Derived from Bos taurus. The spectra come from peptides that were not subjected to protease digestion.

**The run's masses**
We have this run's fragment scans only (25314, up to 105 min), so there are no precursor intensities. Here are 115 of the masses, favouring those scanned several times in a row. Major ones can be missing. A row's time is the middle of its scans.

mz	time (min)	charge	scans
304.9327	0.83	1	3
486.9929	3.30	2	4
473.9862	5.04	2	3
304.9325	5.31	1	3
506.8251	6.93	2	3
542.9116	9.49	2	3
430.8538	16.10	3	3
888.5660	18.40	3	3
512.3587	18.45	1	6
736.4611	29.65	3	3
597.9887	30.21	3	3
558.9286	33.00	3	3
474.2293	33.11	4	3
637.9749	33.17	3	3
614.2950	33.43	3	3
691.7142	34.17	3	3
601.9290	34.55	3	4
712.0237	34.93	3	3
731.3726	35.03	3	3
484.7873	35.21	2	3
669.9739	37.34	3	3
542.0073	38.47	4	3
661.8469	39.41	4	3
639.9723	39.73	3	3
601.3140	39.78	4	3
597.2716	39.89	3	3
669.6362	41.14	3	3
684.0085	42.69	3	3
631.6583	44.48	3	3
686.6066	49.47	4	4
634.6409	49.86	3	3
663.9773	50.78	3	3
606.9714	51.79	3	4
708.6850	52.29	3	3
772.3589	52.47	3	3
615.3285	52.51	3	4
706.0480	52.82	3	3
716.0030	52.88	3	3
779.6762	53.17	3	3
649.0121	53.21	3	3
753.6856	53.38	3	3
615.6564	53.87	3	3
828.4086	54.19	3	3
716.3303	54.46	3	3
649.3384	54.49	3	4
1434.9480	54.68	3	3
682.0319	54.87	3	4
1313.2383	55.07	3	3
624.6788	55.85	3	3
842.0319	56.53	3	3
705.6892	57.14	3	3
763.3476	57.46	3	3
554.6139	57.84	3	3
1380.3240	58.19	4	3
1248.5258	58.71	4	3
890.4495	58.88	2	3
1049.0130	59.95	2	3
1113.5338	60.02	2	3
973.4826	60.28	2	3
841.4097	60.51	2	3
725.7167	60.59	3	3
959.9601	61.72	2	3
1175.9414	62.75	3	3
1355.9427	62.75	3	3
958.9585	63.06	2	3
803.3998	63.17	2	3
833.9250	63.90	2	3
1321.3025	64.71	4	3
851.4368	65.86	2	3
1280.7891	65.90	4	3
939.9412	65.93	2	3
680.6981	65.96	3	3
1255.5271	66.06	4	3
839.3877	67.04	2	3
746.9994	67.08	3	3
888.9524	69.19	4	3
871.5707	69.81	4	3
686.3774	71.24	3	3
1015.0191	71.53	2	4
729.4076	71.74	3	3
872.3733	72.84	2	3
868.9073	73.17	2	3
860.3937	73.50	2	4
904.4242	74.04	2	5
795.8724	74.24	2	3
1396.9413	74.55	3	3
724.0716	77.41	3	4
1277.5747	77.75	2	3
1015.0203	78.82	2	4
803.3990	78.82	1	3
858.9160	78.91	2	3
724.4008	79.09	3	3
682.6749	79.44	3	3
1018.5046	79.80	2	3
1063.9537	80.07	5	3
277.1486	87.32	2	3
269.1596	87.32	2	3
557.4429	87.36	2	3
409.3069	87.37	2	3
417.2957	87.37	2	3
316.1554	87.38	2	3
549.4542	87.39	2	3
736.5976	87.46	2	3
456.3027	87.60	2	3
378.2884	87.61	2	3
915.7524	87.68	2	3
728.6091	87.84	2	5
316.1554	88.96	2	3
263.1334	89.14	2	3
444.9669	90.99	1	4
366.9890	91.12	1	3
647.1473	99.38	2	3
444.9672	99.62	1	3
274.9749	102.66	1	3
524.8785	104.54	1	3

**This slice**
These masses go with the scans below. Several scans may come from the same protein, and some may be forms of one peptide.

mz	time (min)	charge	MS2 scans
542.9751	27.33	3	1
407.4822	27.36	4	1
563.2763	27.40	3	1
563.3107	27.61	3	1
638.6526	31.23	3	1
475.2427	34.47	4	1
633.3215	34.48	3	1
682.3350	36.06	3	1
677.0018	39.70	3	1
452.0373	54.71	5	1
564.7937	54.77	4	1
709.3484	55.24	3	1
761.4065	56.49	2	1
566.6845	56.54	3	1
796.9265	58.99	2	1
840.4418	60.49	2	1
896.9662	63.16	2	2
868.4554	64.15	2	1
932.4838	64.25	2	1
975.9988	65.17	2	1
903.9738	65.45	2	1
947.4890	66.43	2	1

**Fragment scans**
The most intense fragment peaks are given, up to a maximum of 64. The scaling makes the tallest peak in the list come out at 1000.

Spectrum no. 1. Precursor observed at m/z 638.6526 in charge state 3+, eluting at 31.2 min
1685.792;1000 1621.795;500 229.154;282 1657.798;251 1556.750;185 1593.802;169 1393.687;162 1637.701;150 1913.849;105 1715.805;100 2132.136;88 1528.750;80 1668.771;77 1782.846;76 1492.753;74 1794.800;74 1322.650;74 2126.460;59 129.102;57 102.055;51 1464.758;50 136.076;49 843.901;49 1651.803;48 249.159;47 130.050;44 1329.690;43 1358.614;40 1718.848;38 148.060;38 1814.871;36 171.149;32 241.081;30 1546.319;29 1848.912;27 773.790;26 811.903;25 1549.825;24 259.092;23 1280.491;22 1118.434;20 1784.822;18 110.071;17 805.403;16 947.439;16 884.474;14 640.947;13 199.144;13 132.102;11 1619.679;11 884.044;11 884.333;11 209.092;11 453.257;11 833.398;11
Suggested sequence: VVEFRHM[+15.9949]RNHAYEPL
Reliability: 98%
From: V-type proton ATPase subunit d 1 (ATP6V0D1, P61420)
Annotated peaks:
1685.792 → b13
1621.795 → b13-64
229.154 → y2
1657.798 → a13
1556.750 → b12
1393.687 → b11
1715.805 → y13
1528.750 → a12
1668.771 → b13-17
1782.846 → b14
1492.753 → b12-64
1322.650 → b10
102.055 → immonium E
136.076 → immonium Y
1651.803 → y13-64
1329.690 → b11-64
1718.848 → b14-64
1814.871 → y14
171.149 → a2
110.071 → immonium H
199.144 → b2
132.102 → y1

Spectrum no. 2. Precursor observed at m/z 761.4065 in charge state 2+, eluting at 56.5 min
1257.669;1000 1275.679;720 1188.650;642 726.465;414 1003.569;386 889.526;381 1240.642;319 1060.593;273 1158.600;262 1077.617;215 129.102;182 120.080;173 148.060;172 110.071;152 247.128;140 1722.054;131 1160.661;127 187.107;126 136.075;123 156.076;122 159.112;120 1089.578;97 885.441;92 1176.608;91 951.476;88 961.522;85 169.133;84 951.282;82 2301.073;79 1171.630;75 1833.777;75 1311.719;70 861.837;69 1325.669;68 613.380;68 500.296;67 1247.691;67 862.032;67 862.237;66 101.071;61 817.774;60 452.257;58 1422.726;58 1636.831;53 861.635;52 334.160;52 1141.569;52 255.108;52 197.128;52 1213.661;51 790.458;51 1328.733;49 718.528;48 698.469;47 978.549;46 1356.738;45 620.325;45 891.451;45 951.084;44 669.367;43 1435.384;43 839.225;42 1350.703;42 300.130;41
Suggested sequence: VPFRILYNGQSVE
Reliability: 99%
From: Receptor-type tyrosine-protein phosphatase F (PTPRF, A7MBJ4)
Annotated peaks:
1257.669 → b11-18
1275.679 → b11
1188.650 → b10
726.465 → b6
1003.569 → b8
889.526 → b7
1060.593 → b9
120.080 → immonium F
148.060 → y1
247.128 → y2
187.107 → int. SV
136.075 → immonium Y
159.112 → int. SV-28
169.133 → a2
1171.630 → b10-17
1325.669 → y11
613.380 → b5
500.296 → b4
1247.691 → a11
101.071 → immonium Q
1422.726 → y12
334.160 → y3
197.128 → b2
790.458 → int. PFRILY
698.469 → a6
1356.738 → b12-18
300.130 → int. NGQ

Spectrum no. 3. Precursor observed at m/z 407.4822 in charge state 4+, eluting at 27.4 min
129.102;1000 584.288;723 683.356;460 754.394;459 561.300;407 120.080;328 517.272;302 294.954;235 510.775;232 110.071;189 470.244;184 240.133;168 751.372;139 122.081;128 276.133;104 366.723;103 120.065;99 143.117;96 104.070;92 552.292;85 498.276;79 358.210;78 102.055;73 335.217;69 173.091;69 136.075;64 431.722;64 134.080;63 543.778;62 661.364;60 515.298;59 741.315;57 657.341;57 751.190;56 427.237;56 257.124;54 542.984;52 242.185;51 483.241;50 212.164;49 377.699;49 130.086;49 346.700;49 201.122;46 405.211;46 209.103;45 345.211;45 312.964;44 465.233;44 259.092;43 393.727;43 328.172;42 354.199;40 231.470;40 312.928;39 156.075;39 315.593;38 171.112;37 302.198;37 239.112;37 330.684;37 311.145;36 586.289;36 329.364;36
Suggested sequence: LKEKFQVAVNGRHT
Reliability: 99%
From: Galectin (LGALS8, A0A3Q1M2G9)
Annotated peaks:
584.288 → y5
683.356 → y6
754.394 → y7
120.080 → immonium F
110.071 → immonium H
470.244 → y4
120.065 → y1
102.055 → y1-18
427.237 → y8^2+
257.124 → y2
242.185 → b2
377.699 → y7^2+
405.211 → int. EKF
465.233 → int. NGRH
328.172 → int. NGR
354.199 → b3-17
239.112 → y2-18

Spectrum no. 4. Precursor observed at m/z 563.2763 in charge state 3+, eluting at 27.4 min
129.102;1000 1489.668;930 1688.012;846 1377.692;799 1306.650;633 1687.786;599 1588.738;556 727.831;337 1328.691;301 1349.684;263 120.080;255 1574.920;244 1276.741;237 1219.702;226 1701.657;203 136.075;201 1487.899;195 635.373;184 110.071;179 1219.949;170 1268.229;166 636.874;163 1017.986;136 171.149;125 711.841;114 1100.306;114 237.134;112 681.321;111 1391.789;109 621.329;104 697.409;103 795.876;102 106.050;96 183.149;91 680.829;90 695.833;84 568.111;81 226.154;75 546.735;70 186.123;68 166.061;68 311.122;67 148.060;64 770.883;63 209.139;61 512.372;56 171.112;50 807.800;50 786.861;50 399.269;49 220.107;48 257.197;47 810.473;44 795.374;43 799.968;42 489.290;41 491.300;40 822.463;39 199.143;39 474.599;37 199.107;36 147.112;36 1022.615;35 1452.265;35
Relative to scan 1, this peptide measures about 226.13 Da lighter. The peaks in common include that scan's b2. Moved by the same mass: scan 1's y13 to 1489.668 (y11 here), y14 to 1588.738 (y12 here).
Suggested sequence: VVEFRHMRNHAYE
Reliability: 90%
From: V-type proton ATPase subunit d 1 (ATP6V0D1, P61420)
Annotated peaks:
1489.668 → y11
1377.692 → b11
1306.650 → b10
1588.738 → y12
120.080 → immonium F
136.075 → immonium Y
110.071 → immonium H
171.149 → a2
311.122 → y2
148.060 → y1
770.883 → b12^2+
199.143 → b2

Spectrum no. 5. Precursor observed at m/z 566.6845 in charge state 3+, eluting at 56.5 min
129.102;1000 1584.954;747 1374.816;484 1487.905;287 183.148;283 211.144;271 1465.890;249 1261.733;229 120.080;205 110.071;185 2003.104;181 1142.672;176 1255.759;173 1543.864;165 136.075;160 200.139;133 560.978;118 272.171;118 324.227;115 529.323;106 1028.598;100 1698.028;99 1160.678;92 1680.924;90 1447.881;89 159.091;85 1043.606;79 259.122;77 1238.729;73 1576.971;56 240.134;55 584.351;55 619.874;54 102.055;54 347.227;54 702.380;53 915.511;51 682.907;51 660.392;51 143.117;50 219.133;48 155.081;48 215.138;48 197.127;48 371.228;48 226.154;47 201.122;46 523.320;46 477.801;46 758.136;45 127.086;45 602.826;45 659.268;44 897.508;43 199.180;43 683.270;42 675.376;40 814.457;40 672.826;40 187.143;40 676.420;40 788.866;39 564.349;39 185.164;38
Suggested sequence: IPIITSAKTLELAKVT
Reliability: 99%
From: Microfibril-associated glycoprotein 3 (MFAP3, Q28103)
Annotated peaks:
1584.954 → y15
1374.816 → y13
1487.905 → y14
183.148 → a2
211.144 → b2
1261.733 → y12
1142.672 → y11-18
324.227 → b3
1698.028 → precursor
1160.678 → y11
584.351 → b11^2+
102.055 → y1-18
347.227 → y3
660.392 → y6
219.133 → y2
201.122 → y2-18

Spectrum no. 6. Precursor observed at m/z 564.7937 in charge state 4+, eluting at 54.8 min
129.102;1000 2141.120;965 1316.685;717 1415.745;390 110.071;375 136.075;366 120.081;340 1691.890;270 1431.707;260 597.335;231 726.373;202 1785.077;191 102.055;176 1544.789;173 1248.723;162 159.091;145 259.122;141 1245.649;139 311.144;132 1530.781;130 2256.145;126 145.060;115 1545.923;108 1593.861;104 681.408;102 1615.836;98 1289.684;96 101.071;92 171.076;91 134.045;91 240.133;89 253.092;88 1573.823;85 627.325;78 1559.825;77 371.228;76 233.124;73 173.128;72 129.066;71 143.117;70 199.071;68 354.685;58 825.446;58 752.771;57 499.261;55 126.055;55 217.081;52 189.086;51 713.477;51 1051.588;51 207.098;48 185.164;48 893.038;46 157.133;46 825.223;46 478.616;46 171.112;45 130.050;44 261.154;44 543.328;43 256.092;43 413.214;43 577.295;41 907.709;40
Suggested sequence: DPKYRKWAWEAVEALEKH
Reliability: 90%
From: alpha-1,2-Mannosidase (MAN1A1, A0AAA9RSE0)
Annotated peaks:
2141.120 → y17
110.071 → immonium H
136.075 → immonium Y
1431.707 → b11
597.335 → y5
726.373 → y6
102.055 → immonium E
159.091 → immonium W
1530.781 → b12
2256.145 → precursor
371.228 → int. LEK
354.685 → y6-18^2+
825.446 → y7
413.214 → y3

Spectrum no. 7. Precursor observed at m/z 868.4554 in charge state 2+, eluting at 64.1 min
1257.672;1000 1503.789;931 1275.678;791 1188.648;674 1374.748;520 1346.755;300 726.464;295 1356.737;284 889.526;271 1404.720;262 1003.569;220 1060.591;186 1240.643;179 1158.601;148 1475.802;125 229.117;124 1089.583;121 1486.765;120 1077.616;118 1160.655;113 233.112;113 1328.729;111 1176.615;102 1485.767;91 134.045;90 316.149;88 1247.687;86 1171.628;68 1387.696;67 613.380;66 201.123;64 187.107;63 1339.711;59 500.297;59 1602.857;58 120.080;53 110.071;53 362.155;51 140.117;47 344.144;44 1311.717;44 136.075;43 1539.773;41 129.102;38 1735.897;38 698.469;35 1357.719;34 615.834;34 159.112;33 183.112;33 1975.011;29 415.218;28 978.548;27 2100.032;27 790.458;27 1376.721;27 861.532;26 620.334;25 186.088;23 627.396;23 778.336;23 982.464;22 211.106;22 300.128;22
Relative to scan 2, this peptide measures about 214.10 Da heavier. Recurring here: that scan's b4, b5, b6, b7, b8, b9, b10 and b11. Shifted by that mass: that scan's y1 to 362.155 (y3 here), y11 to 1539.773 (y13 here).
Suggested sequence: VPFRILYNGQSVEVD
Reliability: 99%
From: Receptor-type tyrosine-protein phosphatase F (PTPRF, A7MBJ4)
Annotated peaks:
1257.672 → b11-18
1503.789 → b13
1275.678 → b11
1188.648 → b10
1374.748 → b12
1346.755 → a12
726.464 → b6
1356.737 → b12-18
889.526 → b7
1003.569 → b8
1060.591 → b9
1475.802 → a13
229.117 → int. VE
1486.765 → b13-17
1160.655 → a10
233.112 → y2
1485.767 → b13-18
134.045 → y1
316.149 → int. SVE
1247.687 → a11
1171.628 → b10-17
613.380 → b5
201.123 → int. VE-28
187.107 → int. SV
500.297 → b4
1602.857 → b14
120.080 → immonium F
362.155 → y3
344.144 → y3-18
136.075 → immonium Y
1539.773 → y13
1735.897 → precursor
698.469 → a6
1357.719 → b12-17
159.112 → int. SV-28
415.218 → int. SVEV
790.458 → int. PFRILY
861.532 → a7
186.088 → int. GQ
627.396 → int. PFRIL
211.106 → int. VE-18
300.128 → int. NGQ

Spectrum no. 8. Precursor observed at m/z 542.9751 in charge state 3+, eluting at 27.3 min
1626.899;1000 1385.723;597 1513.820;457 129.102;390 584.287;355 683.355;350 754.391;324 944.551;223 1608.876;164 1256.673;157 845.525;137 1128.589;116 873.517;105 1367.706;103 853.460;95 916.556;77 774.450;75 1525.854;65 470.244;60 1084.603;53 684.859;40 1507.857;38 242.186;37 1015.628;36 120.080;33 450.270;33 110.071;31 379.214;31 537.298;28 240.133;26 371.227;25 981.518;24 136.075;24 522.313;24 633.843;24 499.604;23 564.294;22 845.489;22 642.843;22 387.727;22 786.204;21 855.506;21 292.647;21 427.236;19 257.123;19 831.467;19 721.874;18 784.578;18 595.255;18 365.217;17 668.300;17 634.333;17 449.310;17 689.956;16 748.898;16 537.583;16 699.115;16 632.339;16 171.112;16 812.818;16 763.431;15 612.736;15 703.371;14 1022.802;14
Same neutral mass as scan 3, at another charge and at about the same time. The peaks in common include scan 3's b2, y2, y4, y5, y6, y7 and y8^2+.
Suggested sequence: LKEKFQVAVNGRHT
Reliability: 99%
From: Galectin (LGALS8, A0A3Q1M2G9)
Annotated peaks:
1626.899 → precursor
1385.723 → y12
1513.820 → y13
584.287 → y5
683.355 → y6
754.391 → y7
944.551 → b8
1256.673 → y11
845.525 → a7
1128.589 → y10
873.517 → b7
1367.706 → y12-18
853.460 → y8
916.556 → a8
774.450 → b6
470.244 → y4
242.186 → b2
120.080 → immonium F
110.071 → immonium H
379.214 → b6-17^2+
537.298 → precursor-17^3+
371.227 → b3
981.518 → y9
522.313 → b9^2+
387.727 → b6^2+
855.506 → b7-18
292.647 → y5^2+
427.236 → y8^2+
257.123 → y2
748.898 → y13-17^2+
171.112 → int. VA

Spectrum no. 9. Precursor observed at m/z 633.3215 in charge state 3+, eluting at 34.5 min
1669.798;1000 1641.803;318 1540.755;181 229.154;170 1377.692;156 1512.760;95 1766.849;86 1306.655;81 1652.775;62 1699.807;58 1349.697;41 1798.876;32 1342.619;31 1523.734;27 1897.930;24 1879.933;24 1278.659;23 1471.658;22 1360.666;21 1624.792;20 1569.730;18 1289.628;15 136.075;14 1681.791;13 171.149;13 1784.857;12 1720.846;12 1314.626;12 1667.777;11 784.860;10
Compared with scan 1, this peptide measures about 15.99 Da lighter. The peaks in common include scan 1's y2. Moved by the same mass: scan 1's b10 to 1306.655, b11 to 1377.692, b12 to 1540.755, b13 to 1669.798, b14 to 1766.849.
Suggested sequence: VVEFRHMRNHAYEPL
Reliability: 99%
From: V-type proton ATPase subunit d 1 (ATP6V0D1, P61420)
Annotated peaks:
1669.798 → b13
1641.803 → a13
1540.755 → b12
229.154 → y2
1377.692 → b11
1512.760 → a12
1766.849 → b14
1306.655 → b10
1652.775 → b13-17
1699.807 → y13
1349.697 → a11
1798.876 → y14
1523.734 → b12-17
1278.659 → a10
1360.666 → b11-17
1289.628 → b10-17
136.075 → immonium Y
1681.791 → y13-18
171.149 → a2

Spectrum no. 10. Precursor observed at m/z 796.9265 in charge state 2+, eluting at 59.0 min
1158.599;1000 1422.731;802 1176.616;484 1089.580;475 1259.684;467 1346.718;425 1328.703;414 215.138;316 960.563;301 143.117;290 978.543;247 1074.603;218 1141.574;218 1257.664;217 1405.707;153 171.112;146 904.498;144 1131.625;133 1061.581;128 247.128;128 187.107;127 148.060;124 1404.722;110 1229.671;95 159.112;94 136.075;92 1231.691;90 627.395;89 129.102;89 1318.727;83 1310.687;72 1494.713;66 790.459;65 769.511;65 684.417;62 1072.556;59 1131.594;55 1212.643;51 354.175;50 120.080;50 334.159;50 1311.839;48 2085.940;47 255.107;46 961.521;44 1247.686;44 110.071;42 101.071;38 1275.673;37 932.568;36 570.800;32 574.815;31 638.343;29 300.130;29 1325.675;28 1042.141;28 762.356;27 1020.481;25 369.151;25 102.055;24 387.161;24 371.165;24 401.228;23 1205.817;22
Against scan 2, the neutral mass is about 71.04 Da heavier. The peaks in common include that scan's y1, y2, y3, y11 and y12. Shifted by that mass: scan 2's b5 to 684.417 (b6 here), b7 to 960.563 (b8 here), b8 to 1074.603 (b9 here), b9 to 1131.625 (b10 here), b10 to 1259.684 (b11 here).
Suggested sequence: AVPFRILYNGQSVE
Reliability: 99%
From: Receptor-type tyrosine-protein phosphatase F (PTPRF, A7MBJ4)
Annotated peaks:
1422.731 → y12
1259.684 → b11
1346.718 → b12
1328.703 → b12-18
960.563 → b8
143.117 → a2
1074.603 → b9
1405.707 → y12-17
171.112 → b2
1131.625 → b10
247.128 → y2
187.107 → int. SV
148.060 → y1
1404.722 → y12-18
159.112 → int. SV-28
136.075 → immonium Y
1231.691 → a11
627.395 → int. PFRIL
1318.727 → a12
790.459 → int. PFRILY
684.417 → b6
120.080 → immonium F
334.159 → y3
101.071 → immonium Q
932.568 → a8
300.130 → int. NGQ
1325.675 → y11
102.055 → immonium E
387.161 → int. NGQS
401.228 → int. PFR

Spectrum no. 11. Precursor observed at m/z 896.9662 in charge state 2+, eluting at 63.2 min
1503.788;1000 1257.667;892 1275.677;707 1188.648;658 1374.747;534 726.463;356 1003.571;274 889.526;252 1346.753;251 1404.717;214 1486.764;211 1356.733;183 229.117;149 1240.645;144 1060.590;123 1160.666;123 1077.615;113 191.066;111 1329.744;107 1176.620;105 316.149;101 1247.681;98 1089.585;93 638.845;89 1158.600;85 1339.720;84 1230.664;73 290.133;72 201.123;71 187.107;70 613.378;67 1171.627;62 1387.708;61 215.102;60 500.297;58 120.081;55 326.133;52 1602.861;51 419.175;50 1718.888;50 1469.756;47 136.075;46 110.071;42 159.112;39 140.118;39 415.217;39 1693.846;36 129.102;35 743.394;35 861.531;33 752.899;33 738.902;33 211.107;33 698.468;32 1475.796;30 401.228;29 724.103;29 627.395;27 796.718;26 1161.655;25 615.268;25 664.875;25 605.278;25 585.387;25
Compared with scan 7, this peptide measures about 57.02 Da heavier. Shared peaks include scan 7's b7, b8, b9, b10, b11, b12, b13 and b14. Moved by the same mass: scan 7's y1 to 191.066 (y2 here), y2 to 290.133 (y3 here), y3 to 419.175 (y4 here).
Suggested sequence: VPFRILYNGQSVEVDG
Reliability: 99%
From: Receptor-type tyrosine-protein phosphatase F (PTPRF, A7MBJ4)
Annotated peaks:
1503.788 → b13
1257.667 → b11-18
1275.677 → b11
1188.648 → b10
1374.747 → b12
726.463 → b6
1003.571 → b8
889.526 → b7
1346.753 → a12
1486.764 → b13-17
1356.733 → b12-18
229.117 → int. VE
1060.590 → b9
191.066 → y2
316.149 → int. SVE
1247.681 → a11
290.133 → y3
201.123 → int. VE-28
187.107 → int. SV
613.378 → b5
1171.627 → b10-17
215.102 → int. VD
500.297 → b4
120.081 → immonium F
1602.861 → b14
419.175 → y4
136.075 → immonium Y
159.112 → int. SV-28
415.217 → int. SVEV
1693.846 → y15
743.394 → b13-18^2+
861.531 → a7
211.107 → int. VE-18
698.468 → a6
1475.796 → a13
401.228 → int. PFR
627.395 → int. PFRIL
605.278 → y6
585.387 → a5

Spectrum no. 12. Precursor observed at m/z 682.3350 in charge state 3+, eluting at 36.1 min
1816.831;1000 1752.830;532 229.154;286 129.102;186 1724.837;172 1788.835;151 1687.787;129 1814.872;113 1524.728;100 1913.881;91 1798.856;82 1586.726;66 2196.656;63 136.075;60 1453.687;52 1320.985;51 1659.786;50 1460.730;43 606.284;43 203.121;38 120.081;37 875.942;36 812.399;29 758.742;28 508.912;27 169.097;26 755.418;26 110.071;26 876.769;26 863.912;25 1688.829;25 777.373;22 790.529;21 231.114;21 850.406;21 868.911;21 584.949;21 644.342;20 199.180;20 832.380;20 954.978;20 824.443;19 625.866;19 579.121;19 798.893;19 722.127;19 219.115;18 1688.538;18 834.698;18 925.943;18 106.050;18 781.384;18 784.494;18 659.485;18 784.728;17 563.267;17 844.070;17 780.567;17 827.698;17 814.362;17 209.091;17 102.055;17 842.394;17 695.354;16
Against scan 1, this peptide measures about 131.05 Da heavier. Recurring here: scan 1's y2 and y14. Moved by the same mass: scan 1's b10 to 1453.687 (b11 here), b11 to 1524.728 (b12 here), b12 to 1687.787 (b13 here), b13 to 1816.831 (b14 here), b14 to 1913.881 (b15 here).
Suggested sequence: MVVEFRHM[+15.9949]RNHAYEPL
Reliability: 80%
Runners-up: M[+15.9949]VVEFRHMRNHAYEPL, probability 10%
Localization is not certain.
From: V-type proton ATPase subunit d 1 (ATP6V0D1, P61420)
Annotated peaks (first sequence):
1816.831 → b14
1752.830 → b14-64
229.154 → y2
1788.835 → a14
1687.787 → b13
1814.872 → y14
1524.728 → b12
1913.881 → b15
136.075 → immonium Y
1453.687 → b11
1659.786 → a13
1460.730 → b12-64
203.121 → a2
120.081 → immonium F
110.071 → immonium H
231.114 → b2
102.055 → immonium E

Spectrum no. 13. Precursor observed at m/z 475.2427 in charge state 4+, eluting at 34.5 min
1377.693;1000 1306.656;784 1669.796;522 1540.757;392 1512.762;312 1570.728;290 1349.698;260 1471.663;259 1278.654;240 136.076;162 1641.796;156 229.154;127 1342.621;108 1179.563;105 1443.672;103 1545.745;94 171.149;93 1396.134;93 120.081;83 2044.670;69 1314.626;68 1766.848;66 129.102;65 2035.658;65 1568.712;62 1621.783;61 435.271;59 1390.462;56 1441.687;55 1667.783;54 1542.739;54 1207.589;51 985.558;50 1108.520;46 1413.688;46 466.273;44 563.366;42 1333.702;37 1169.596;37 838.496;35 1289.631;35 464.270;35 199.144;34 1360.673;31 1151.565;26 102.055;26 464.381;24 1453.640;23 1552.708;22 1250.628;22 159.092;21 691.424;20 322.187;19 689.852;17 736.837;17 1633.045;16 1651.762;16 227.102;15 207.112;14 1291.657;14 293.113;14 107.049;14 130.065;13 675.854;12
Same neutral mass as scan 9, at another charge and at about the same time. Recurring here: that scan's b10, b11, b12, b13, b14 and y2.
Suggested sequence: VVEFRHMRNHAYEPL
Reliability: 99%
From: V-type proton ATPase subunit d 1 (ATP6V0D1, P61420)
Annotated peaks:
1377.693 → b11
1306.656 → b10
1669.796 → b13
1540.757 → b12
1512.762 → a12
1349.698 → a11
1278.654 → a10
136.076 → immonium Y
1641.796 → a13
229.154 → y2
171.149 → a2
120.081 → immonium F
1766.848 → b14
1169.596 → b9
1289.631 → b10-17
199.144 → b2
1360.673 → b11-17
102.055 → immonium E
227.102 → int. EP
293.113 → int. YE

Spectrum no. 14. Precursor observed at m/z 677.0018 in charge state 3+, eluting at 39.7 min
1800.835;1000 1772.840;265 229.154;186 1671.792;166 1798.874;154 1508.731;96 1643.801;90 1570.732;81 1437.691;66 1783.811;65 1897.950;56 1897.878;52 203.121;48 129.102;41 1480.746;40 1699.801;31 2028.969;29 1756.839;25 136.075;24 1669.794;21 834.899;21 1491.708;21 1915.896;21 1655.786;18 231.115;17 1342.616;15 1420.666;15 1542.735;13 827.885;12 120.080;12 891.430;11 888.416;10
Against scan 9, this peptide measures about 131.04 Da heavier. Shared peaks include that scan's y2, y13 and y14. Moved by the same mass: scan 9's b10 to 1437.691 (b11 here), b11 to 1508.731 (b12 here), b12 to 1671.792 (b13 here), b13 to 1800.835 (b14 here), b14 to 1897.878 (b15 here).
Suggested sequence: MVVEFRHMRNHAYEPL
Reliability: 99%
From: V-type proton ATPase subunit d 1 (ATP6V0D1, P61420)
Annotated peaks:
1800.835 → b14
1772.840 → a14
229.154 → y2
1671.792 → b13
1798.874 → y14
1508.731 → b12
1643.801 → a13
1437.691 → b11
1783.811 → b14-17
1897.950 → y15
1897.878 → b15
203.121 → a2
1699.801 → y13
2028.969 → precursor
136.075 → immonium Y
1491.708 → b12-17
231.115 → b2
1420.666 → b11-17
827.885 → b13-17^2+
120.080 → immonium F
891.430 → y14-17^2+

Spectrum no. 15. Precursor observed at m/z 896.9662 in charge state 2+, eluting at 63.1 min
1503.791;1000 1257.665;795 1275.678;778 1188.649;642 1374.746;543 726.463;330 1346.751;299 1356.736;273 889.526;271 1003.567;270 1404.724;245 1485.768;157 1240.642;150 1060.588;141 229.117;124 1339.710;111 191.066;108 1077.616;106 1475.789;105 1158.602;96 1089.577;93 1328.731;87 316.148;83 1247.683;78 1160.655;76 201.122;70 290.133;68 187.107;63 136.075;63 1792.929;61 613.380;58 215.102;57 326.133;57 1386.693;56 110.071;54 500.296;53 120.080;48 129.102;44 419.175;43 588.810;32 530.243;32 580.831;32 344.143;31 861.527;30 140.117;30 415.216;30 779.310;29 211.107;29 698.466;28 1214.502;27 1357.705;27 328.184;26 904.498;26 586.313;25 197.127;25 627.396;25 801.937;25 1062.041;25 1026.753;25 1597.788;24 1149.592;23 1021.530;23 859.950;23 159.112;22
The same precursor as scan 11 and at about the same time. Recurring here: that scan's b9, b10, b11, b12, b13, y2, y3 and y4.
Suggested sequence: VPFRILYNGQSVEVDG
Reliability: 99%
From: Receptor-type tyrosine-protein phosphatase F (PTPRF, A7MBJ4)
Annotated peaks:
1503.791 → b13
1257.665 → b11-18
1275.678 → b11
1188.649 → b10
1374.746 → b12
726.463 → b6
1346.751 → a12
1356.736 → b12-18
889.526 → b7
1003.567 → b8
1485.768 → b13-18
1060.588 → b9
229.117 → int. VE
191.066 → y2
1475.789 → a13
316.148 → int. SVE
1247.683 → a11
1160.655 → a10
201.122 → int. VE-28
290.133 → y3
187.107 → int. SV
136.075 → immonium Y
613.380 → b5
215.102 → int. VD
326.133 → int. EVD-18
500.296 → b4
120.080 → immonium F
419.175 → y4
344.143 → int. EVD
861.527 → a7
415.216 → int. SVEV
211.107 → int. VE-18
698.466 → a6
328.184 → int. VEV
586.313 → b10-17^2+
197.127 → b2
627.396 → int. PFRIL
801.937 → b14^2+
159.112 → int. SV-28

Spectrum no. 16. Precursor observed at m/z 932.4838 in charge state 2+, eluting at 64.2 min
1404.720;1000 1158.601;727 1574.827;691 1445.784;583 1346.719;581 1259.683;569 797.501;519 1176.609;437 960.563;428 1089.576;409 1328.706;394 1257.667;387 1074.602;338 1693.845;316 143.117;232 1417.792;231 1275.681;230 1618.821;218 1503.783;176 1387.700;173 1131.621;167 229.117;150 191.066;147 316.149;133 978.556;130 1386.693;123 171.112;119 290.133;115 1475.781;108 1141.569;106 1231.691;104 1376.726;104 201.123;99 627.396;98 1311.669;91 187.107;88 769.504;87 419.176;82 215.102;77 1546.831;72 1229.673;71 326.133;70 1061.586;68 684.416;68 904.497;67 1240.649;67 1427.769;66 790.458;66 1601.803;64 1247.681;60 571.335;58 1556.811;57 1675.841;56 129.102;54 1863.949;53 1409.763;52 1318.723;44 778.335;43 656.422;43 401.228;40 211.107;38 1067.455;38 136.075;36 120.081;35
Against scan 11, the neutral mass is about 71.04 Da heavier. Shared peaks include that scan's y2, y3, y4 and y15. Shifted by that mass: that scan's b4 to 571.335 (b5 here), b5 to 684.416 (b6 here), b6 to 797.501 (b7 here), b7 to 960.563 (b8 here), b8 to 1074.602 (b9 here).
Suggested sequence: AVPFRILYNGQSVEVDG
Reliability: 99%
From: Receptor-type tyrosine-protein phosphatase F (PTPRF, A7MBJ4)
Annotated peaks:
1574.827 → b14
1445.784 → b13
1346.719 → b12
1259.683 → b11
797.501 → b7
960.563 → b8
1328.706 → b12-18
1074.602 → b9
1693.845 → y15
143.117 → a2
1417.792 → a13
1131.621 → b10
229.117 → int. VE
191.066 → y2
316.149 → int. SVE
171.112 → b2
290.133 → y3
1231.691 → a11
201.123 → int. VE-28
627.396 → int. PFRIL
187.107 → int. SV
769.504 → a7
419.176 → y4
215.102 → int. VD
1546.831 → a14
684.416 → b6
1427.769 → b13-18
790.458 → int. PFRILY
571.335 → b5
1556.811 → b14-18
1675.841 → y15-18
1863.949 → precursor
1318.723 → a12
656.422 → a6
401.228 → int. PFR
211.107 → int. VE-18
1067.455 → y10
136.075 → immonium Y
120.081 → immonium F

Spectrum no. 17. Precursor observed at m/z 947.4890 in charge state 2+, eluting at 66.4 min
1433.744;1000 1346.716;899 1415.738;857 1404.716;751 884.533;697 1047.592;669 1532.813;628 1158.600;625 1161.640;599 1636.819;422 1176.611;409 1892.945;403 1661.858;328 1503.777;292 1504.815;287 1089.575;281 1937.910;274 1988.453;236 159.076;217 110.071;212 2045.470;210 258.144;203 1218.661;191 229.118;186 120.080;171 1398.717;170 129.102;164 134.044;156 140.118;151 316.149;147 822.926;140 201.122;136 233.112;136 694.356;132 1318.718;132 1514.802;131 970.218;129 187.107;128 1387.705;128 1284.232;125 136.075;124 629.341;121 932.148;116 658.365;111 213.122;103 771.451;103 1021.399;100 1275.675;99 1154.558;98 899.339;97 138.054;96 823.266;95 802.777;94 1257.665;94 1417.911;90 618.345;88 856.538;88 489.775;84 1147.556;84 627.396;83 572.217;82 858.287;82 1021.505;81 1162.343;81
Against scan 7, this peptide measures about 158.07 Da heavier. Shared peaks include scan 7's y1 and y2. Shifted by that mass: scan 7's b4 to 658.365 (b6 here), b5 to 771.451 (b7 here), b6 to 884.533 (b8 here), b7 to 1047.592 (b9 here), b8 to 1161.640 (b10 here).
Suggested sequence: SAVPFRILYNGQSVEVD
Reliability: 99%
From: Receptor-type tyrosine-protein phosphatase F (PTPRF, A7MBJ4)
Annotated peaks:
1433.744 → b13
1346.716 → b12
1415.738 → b13-18
884.533 → b8
1047.592 → b9
1532.813 → b14
1161.640 → b10
1636.819 → y14
1661.858 → b15
1504.815 → a14
159.076 → b2
258.144 → b3
1218.661 → b11
229.118 → int. VE
120.080 → immonium F
134.044 → y1
316.149 → int. SVE
822.926 → b15-17^2+
201.122 → int. VE-28
233.112 → y2
1318.718 → a12
1514.802 → b14-18
187.107 → int. SV
136.075 → immonium Y
658.365 → b6
771.451 → b7
856.538 → a8
627.396 → int. PFRIL

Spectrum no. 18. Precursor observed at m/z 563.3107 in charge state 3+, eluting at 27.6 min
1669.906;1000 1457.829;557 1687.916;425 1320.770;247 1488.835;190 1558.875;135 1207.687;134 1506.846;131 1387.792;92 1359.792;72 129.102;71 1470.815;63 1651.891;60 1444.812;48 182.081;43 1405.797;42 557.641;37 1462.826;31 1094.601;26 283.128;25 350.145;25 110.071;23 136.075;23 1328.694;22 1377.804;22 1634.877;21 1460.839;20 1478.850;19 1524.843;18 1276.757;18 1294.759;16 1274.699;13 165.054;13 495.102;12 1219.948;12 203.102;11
Suggested sequence: ETHLIRKSRNGLTY
Reliability: 99%
From: alpha-1,2-Mannosidase (MAN1A1, A0AAA9RSE0)
Annotated peaks:
1457.829 → y12
1687.916 → precursor
1320.770 → y11
1488.835 → b13-18
1558.875 → y13
1207.687 → y10
1506.846 → b13
1387.792 → b12-18
182.081 → y1
1405.797 → b12
1094.601 → y9
283.128 → y2
350.145 → b3-18
110.071 → immonium H
136.075 → immonium Y
1377.804 → a12
1478.850 → a13
1274.699 → b11-18
203.102 → a2

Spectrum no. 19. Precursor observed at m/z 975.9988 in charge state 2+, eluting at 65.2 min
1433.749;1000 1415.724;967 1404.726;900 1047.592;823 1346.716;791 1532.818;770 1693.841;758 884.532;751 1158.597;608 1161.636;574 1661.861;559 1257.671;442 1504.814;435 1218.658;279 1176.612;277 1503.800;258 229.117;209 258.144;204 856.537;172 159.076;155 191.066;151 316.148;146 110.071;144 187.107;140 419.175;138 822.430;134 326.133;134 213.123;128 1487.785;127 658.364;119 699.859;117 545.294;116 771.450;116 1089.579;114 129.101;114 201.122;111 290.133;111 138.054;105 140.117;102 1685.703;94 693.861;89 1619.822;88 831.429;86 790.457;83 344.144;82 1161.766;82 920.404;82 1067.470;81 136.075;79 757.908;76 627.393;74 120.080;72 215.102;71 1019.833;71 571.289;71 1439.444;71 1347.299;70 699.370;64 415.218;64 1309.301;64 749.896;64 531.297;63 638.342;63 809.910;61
Compared with scan 17, the neutral mass is about 57.02 Da heavier. Shared peaks include scan 17's b8, b9, b10, b11, b12, b13, b14 and b15. Moved by the same mass: scan 17's y1 to 191.066 (y2 here), y2 to 290.133 (y3 here), y14 to 1693.841 (y15 here).
Suggested sequence: SAVPFRILYNGQSVEVDG
Reliability: 99%
From: Receptor-type tyrosine-protein phosphatase F (PTPRF, A7MBJ4)
Annotated peaks:
1433.749 → b13
1047.592 → b9
1346.716 → b12
1532.818 → b14
1693.841 → y15
884.532 → b8
1161.636 → b10
1661.861 → b15
1504.814 → a14
1218.658 → b11
229.117 → int. VE
258.144 → b3
856.537 → a8
159.076 → b2
191.066 → y2
316.148 → int. SVE
187.107 → int. SV
419.175 → y4
822.430 → b15-18^2+
326.133 → int. EVD-18
658.364 → b6
771.450 → b7
201.122 → int. VE-28
290.133 → y3
831.429 → b15^2+
790.457 → int. PFRILY
344.144 → int. EVD
136.075 → immonium Y
757.908 → b14-18^2+
627.393 → int. PFRIL
120.080 → immonium F
215.102 → int. VD
415.218 → int. SVEV

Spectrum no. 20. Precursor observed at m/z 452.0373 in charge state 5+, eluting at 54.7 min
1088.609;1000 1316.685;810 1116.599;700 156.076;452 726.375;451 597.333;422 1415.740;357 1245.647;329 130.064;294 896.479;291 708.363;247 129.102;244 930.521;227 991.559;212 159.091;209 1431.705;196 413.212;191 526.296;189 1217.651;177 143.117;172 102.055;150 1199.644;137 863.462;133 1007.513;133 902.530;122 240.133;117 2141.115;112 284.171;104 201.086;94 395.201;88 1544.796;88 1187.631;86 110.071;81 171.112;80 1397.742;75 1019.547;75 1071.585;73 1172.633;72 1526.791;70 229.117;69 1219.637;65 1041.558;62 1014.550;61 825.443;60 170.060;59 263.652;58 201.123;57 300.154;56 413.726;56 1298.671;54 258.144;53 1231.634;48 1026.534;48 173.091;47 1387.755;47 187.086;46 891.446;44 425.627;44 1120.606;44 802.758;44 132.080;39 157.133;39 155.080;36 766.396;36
The same neutral mass as scan 6, in a different charge state and at about the same time. Shared peaks include that scan's b11, y3, y5, y6, y7 and y17.
Suggested sequence: DPKYRKWAWEAVEALEKH
Reliability: 99%
From: alpha-1,2-Mannosidase (MAN1A1, A0AAA9RSE0)
Annotated peaks:
156.076 → y1
726.375 → y6
597.333 → y5
896.479 → y8
708.363 → y6-18
159.091 → immonium W
1431.705 → b11
413.212 → y3
526.296 → y4
102.055 → immonium E
1007.513 → y9-18
2141.115 → y17
284.171 → y2
395.201 → y3-18
110.071 → immonium H
825.443 → y7
263.652 → y4^2+
300.154 → int. EAV
1231.634 → b9

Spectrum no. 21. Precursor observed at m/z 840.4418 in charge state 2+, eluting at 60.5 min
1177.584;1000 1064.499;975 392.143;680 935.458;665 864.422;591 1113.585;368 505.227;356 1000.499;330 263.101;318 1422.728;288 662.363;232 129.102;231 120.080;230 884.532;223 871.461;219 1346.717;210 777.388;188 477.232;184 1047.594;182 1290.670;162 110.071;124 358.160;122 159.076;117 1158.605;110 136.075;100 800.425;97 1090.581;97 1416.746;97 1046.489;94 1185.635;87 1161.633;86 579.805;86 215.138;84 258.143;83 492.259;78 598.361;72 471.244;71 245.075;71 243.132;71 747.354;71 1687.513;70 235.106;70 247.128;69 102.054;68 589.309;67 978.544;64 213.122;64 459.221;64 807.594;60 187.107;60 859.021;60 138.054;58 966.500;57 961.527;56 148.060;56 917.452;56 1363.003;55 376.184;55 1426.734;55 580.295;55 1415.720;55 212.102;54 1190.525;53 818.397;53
Relative to scan 10, the neutral mass is about 87.03 Da heavier. Recurring here: scan 10's y1, y2 and y12. Shifted by that mass: scan 10's b2 to 258.143 (b3 here), b8 to 1047.594 (b9 here), b9 to 1161.633 (b10 here), b11 to 1346.717 (b12 here).
Suggested sequence: SAVPFRILYNGQSVE
Reliability: 99%
From: Receptor-type tyrosine-protein phosphatase F (PTPRF, A7MBJ4)
Annotated peaks:
1422.728 → y12
120.080 → immonium F
884.532 → b8
1346.717 → b12
1047.594 → b9
159.076 → b2
136.075 → immonium Y
1161.633 → b10
258.143 → b3
247.128 → y2
102.054 → immonium E
148.060 → y1
Likely interfering peptide: FDEILEASDGIM[+15.9949]VAR/2 at m/z 841.41, with b2 263.101, b3 392.143, y4 492.259, b4 505.227, y6 662.363, b6 747.354, y7 777.388, y8 864.422, y9 935.458, y10 1064.499, y11 1177.584, y12 1290.670

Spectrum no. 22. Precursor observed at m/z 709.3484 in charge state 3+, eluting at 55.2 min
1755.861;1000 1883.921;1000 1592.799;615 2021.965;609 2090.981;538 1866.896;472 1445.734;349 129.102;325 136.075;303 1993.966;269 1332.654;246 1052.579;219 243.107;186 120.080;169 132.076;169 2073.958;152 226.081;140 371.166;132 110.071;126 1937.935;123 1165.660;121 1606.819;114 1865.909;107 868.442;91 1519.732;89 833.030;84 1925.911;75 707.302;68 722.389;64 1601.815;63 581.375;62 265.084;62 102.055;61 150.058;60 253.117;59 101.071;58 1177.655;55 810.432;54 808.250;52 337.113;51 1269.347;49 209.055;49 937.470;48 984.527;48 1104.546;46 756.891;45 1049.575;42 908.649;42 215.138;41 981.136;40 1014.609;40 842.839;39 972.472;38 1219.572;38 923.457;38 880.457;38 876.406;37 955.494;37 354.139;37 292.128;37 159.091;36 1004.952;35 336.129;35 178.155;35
Suggested sequence: NQQYFLLDRQIKNAEDM
Reliability: 99%
From: Protein disulfide-isomerase TMX3 (TMX3, A0AAF6DLF6)
Annotated peaks:
1755.861 → y14
1883.921 → y15
1592.799 → y13
1866.896 → y15-17
1445.734 → y12
136.075 → immonium Y
1993.966 → y16-18
1332.654 → y11
243.107 → b2
120.080 → immonium F
226.081 → b2-17
371.166 → b3
1865.909 → y15-18
707.302 → y6
265.084 → y2
102.055 → immonium E
150.058 → y1
101.071 → immonium Q
1104.546 → y9
1219.572 → y10
354.139 → b3-17
292.128 → int. QY

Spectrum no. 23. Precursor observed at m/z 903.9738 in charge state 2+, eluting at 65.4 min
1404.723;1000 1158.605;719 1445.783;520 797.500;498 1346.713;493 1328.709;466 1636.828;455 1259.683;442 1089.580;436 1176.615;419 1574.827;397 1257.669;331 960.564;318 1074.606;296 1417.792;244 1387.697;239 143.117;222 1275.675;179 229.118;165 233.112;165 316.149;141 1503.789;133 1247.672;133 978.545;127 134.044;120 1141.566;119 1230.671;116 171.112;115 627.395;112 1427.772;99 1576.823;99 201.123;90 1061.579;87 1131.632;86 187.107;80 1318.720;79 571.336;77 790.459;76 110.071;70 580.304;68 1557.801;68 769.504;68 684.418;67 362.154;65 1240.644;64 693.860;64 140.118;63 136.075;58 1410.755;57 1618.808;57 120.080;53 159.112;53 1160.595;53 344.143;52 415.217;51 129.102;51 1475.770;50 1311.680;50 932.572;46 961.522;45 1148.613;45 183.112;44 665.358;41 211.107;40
Relative to scan 16, the neutral mass is about 57.02 Da lighter. The peaks in common include that scan's b7, b8, b9, b10, b11, b12, b13 and b14. Shifted by that mass: that scan's y2 to 134.044 (y1 here), y3 to 233.112 (y2 here), y4 to 362.154 (y3 here), y15 to 1636.828 (y14 here).
Suggested sequence: AVPFRILYNGQSVEVD
Reliability: 99%
From: Receptor-type tyrosine-protein phosphatase F (PTPRF, A7MBJ4)
Annotated peaks:
1445.783 → b13
797.500 → b7
1346.713 → b12
1328.709 → b12-18
1636.828 → y14
1259.683 → b11
1574.827 → b14
960.564 → b8
1074.606 → b9
1417.792 → a13
143.117 → a2
229.118 → int. VE
233.112 → y2
316.149 → int. SVE
134.044 → y1
171.112 → b2
627.395 → int. PFRIL
1427.772 → b13-18
201.123 → int. VE-28
1131.632 → b10
187.107 → int. SV
1318.720 → a12
571.336 → b5
790.459 → int. PFRILY
1557.801 → b14-17
769.504 → a7
684.418 → b6
362.154 → y3
136.075 → immonium Y
1618.808 → y14-18
120.080 → immonium F
159.112 → int. SV-28
344.143 → y3-18
415.217 → int. SVEV
932.572 → a8
211.107 → int. VE-18

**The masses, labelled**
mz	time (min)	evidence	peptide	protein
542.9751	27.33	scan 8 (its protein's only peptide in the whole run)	LKEKFQVAVNGRHT	LGALS8 (rests on one peptide)
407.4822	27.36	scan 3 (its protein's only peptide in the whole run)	LKEKFQVAVNGRHT	LGALS8 (rests on one peptide)
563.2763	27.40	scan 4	VVEFRHMRNHAYE	ATP6V0D1
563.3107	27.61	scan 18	ETHLIRKSRNGLTY	MAN1A1
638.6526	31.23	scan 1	VVEFRHM[+15.9949]RNHAYEPL	ATP6V0D1
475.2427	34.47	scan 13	VVEFRHMRNHAYEPL	ATP6V0D1
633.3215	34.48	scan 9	VVEFRHMRNHAYEPL	ATP6V0D1
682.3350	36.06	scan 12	MVVEFRHM[+15.9949]RNHAYEPL (site uncertain)	ATP6V0D1
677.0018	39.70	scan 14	MVVEFRHMRNHAYEPL	ATP6V0D1
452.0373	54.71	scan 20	DPKYRKWAWEAVEALEKH	MAN1A1
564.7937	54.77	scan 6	DPKYRKWAWEAVEALEKH	MAN1A1
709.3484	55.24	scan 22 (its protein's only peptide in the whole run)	NQQYFLLDRQIKNAEDM	TMX3 (rests on one peptide)
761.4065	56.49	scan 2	VPFRILYNGQSVE	PTPRF
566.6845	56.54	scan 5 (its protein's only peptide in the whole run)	IPIITSAKTLELAKVT	MFAP3 (rests on one peptide)
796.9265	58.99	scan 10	AVPFRILYNGQSVE	PTPRF
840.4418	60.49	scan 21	SAVPFRILYNGQSVE	PTPRF
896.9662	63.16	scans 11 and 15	VPFRILYNGQSVEVDG	PTPRF
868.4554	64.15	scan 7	VPFRILYNGQSVEVD	PTPRF
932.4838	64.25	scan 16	AVPFRILYNGQSVEVDG	PTPRF
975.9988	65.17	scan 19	SAVPFRILYNGQSVEVDG	PTPRF
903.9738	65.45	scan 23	AVPFRILYNGQSVEVD	PTPRF
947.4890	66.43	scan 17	SAVPFRILYNGQSVEVD	PTPRF

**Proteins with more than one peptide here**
- Scans 1, 4, 9, 12, 13 and 14: 3 peptides of V-type proton ATPase subunit d 1 (ATP6V0D1, P61420). These scans cover residues 78-93 of its 351 residues.
- Scans 2, 7, 10, 11, 15, 16, 17, 19, 21 and 23: 9 peptides of Receptor-type tyrosine-protein phosphatase F (PTPRF, A7MBJ4). These scans cover residues 1031-1048 of its 1898 residues.
- Scans 6, 18 and 20: 2 peptides of alpha-1,2-Mannosidase (MAN1A1, A0AAA9RSE0). These scans cover residues 535-548 and 651-668 of its 743 residues.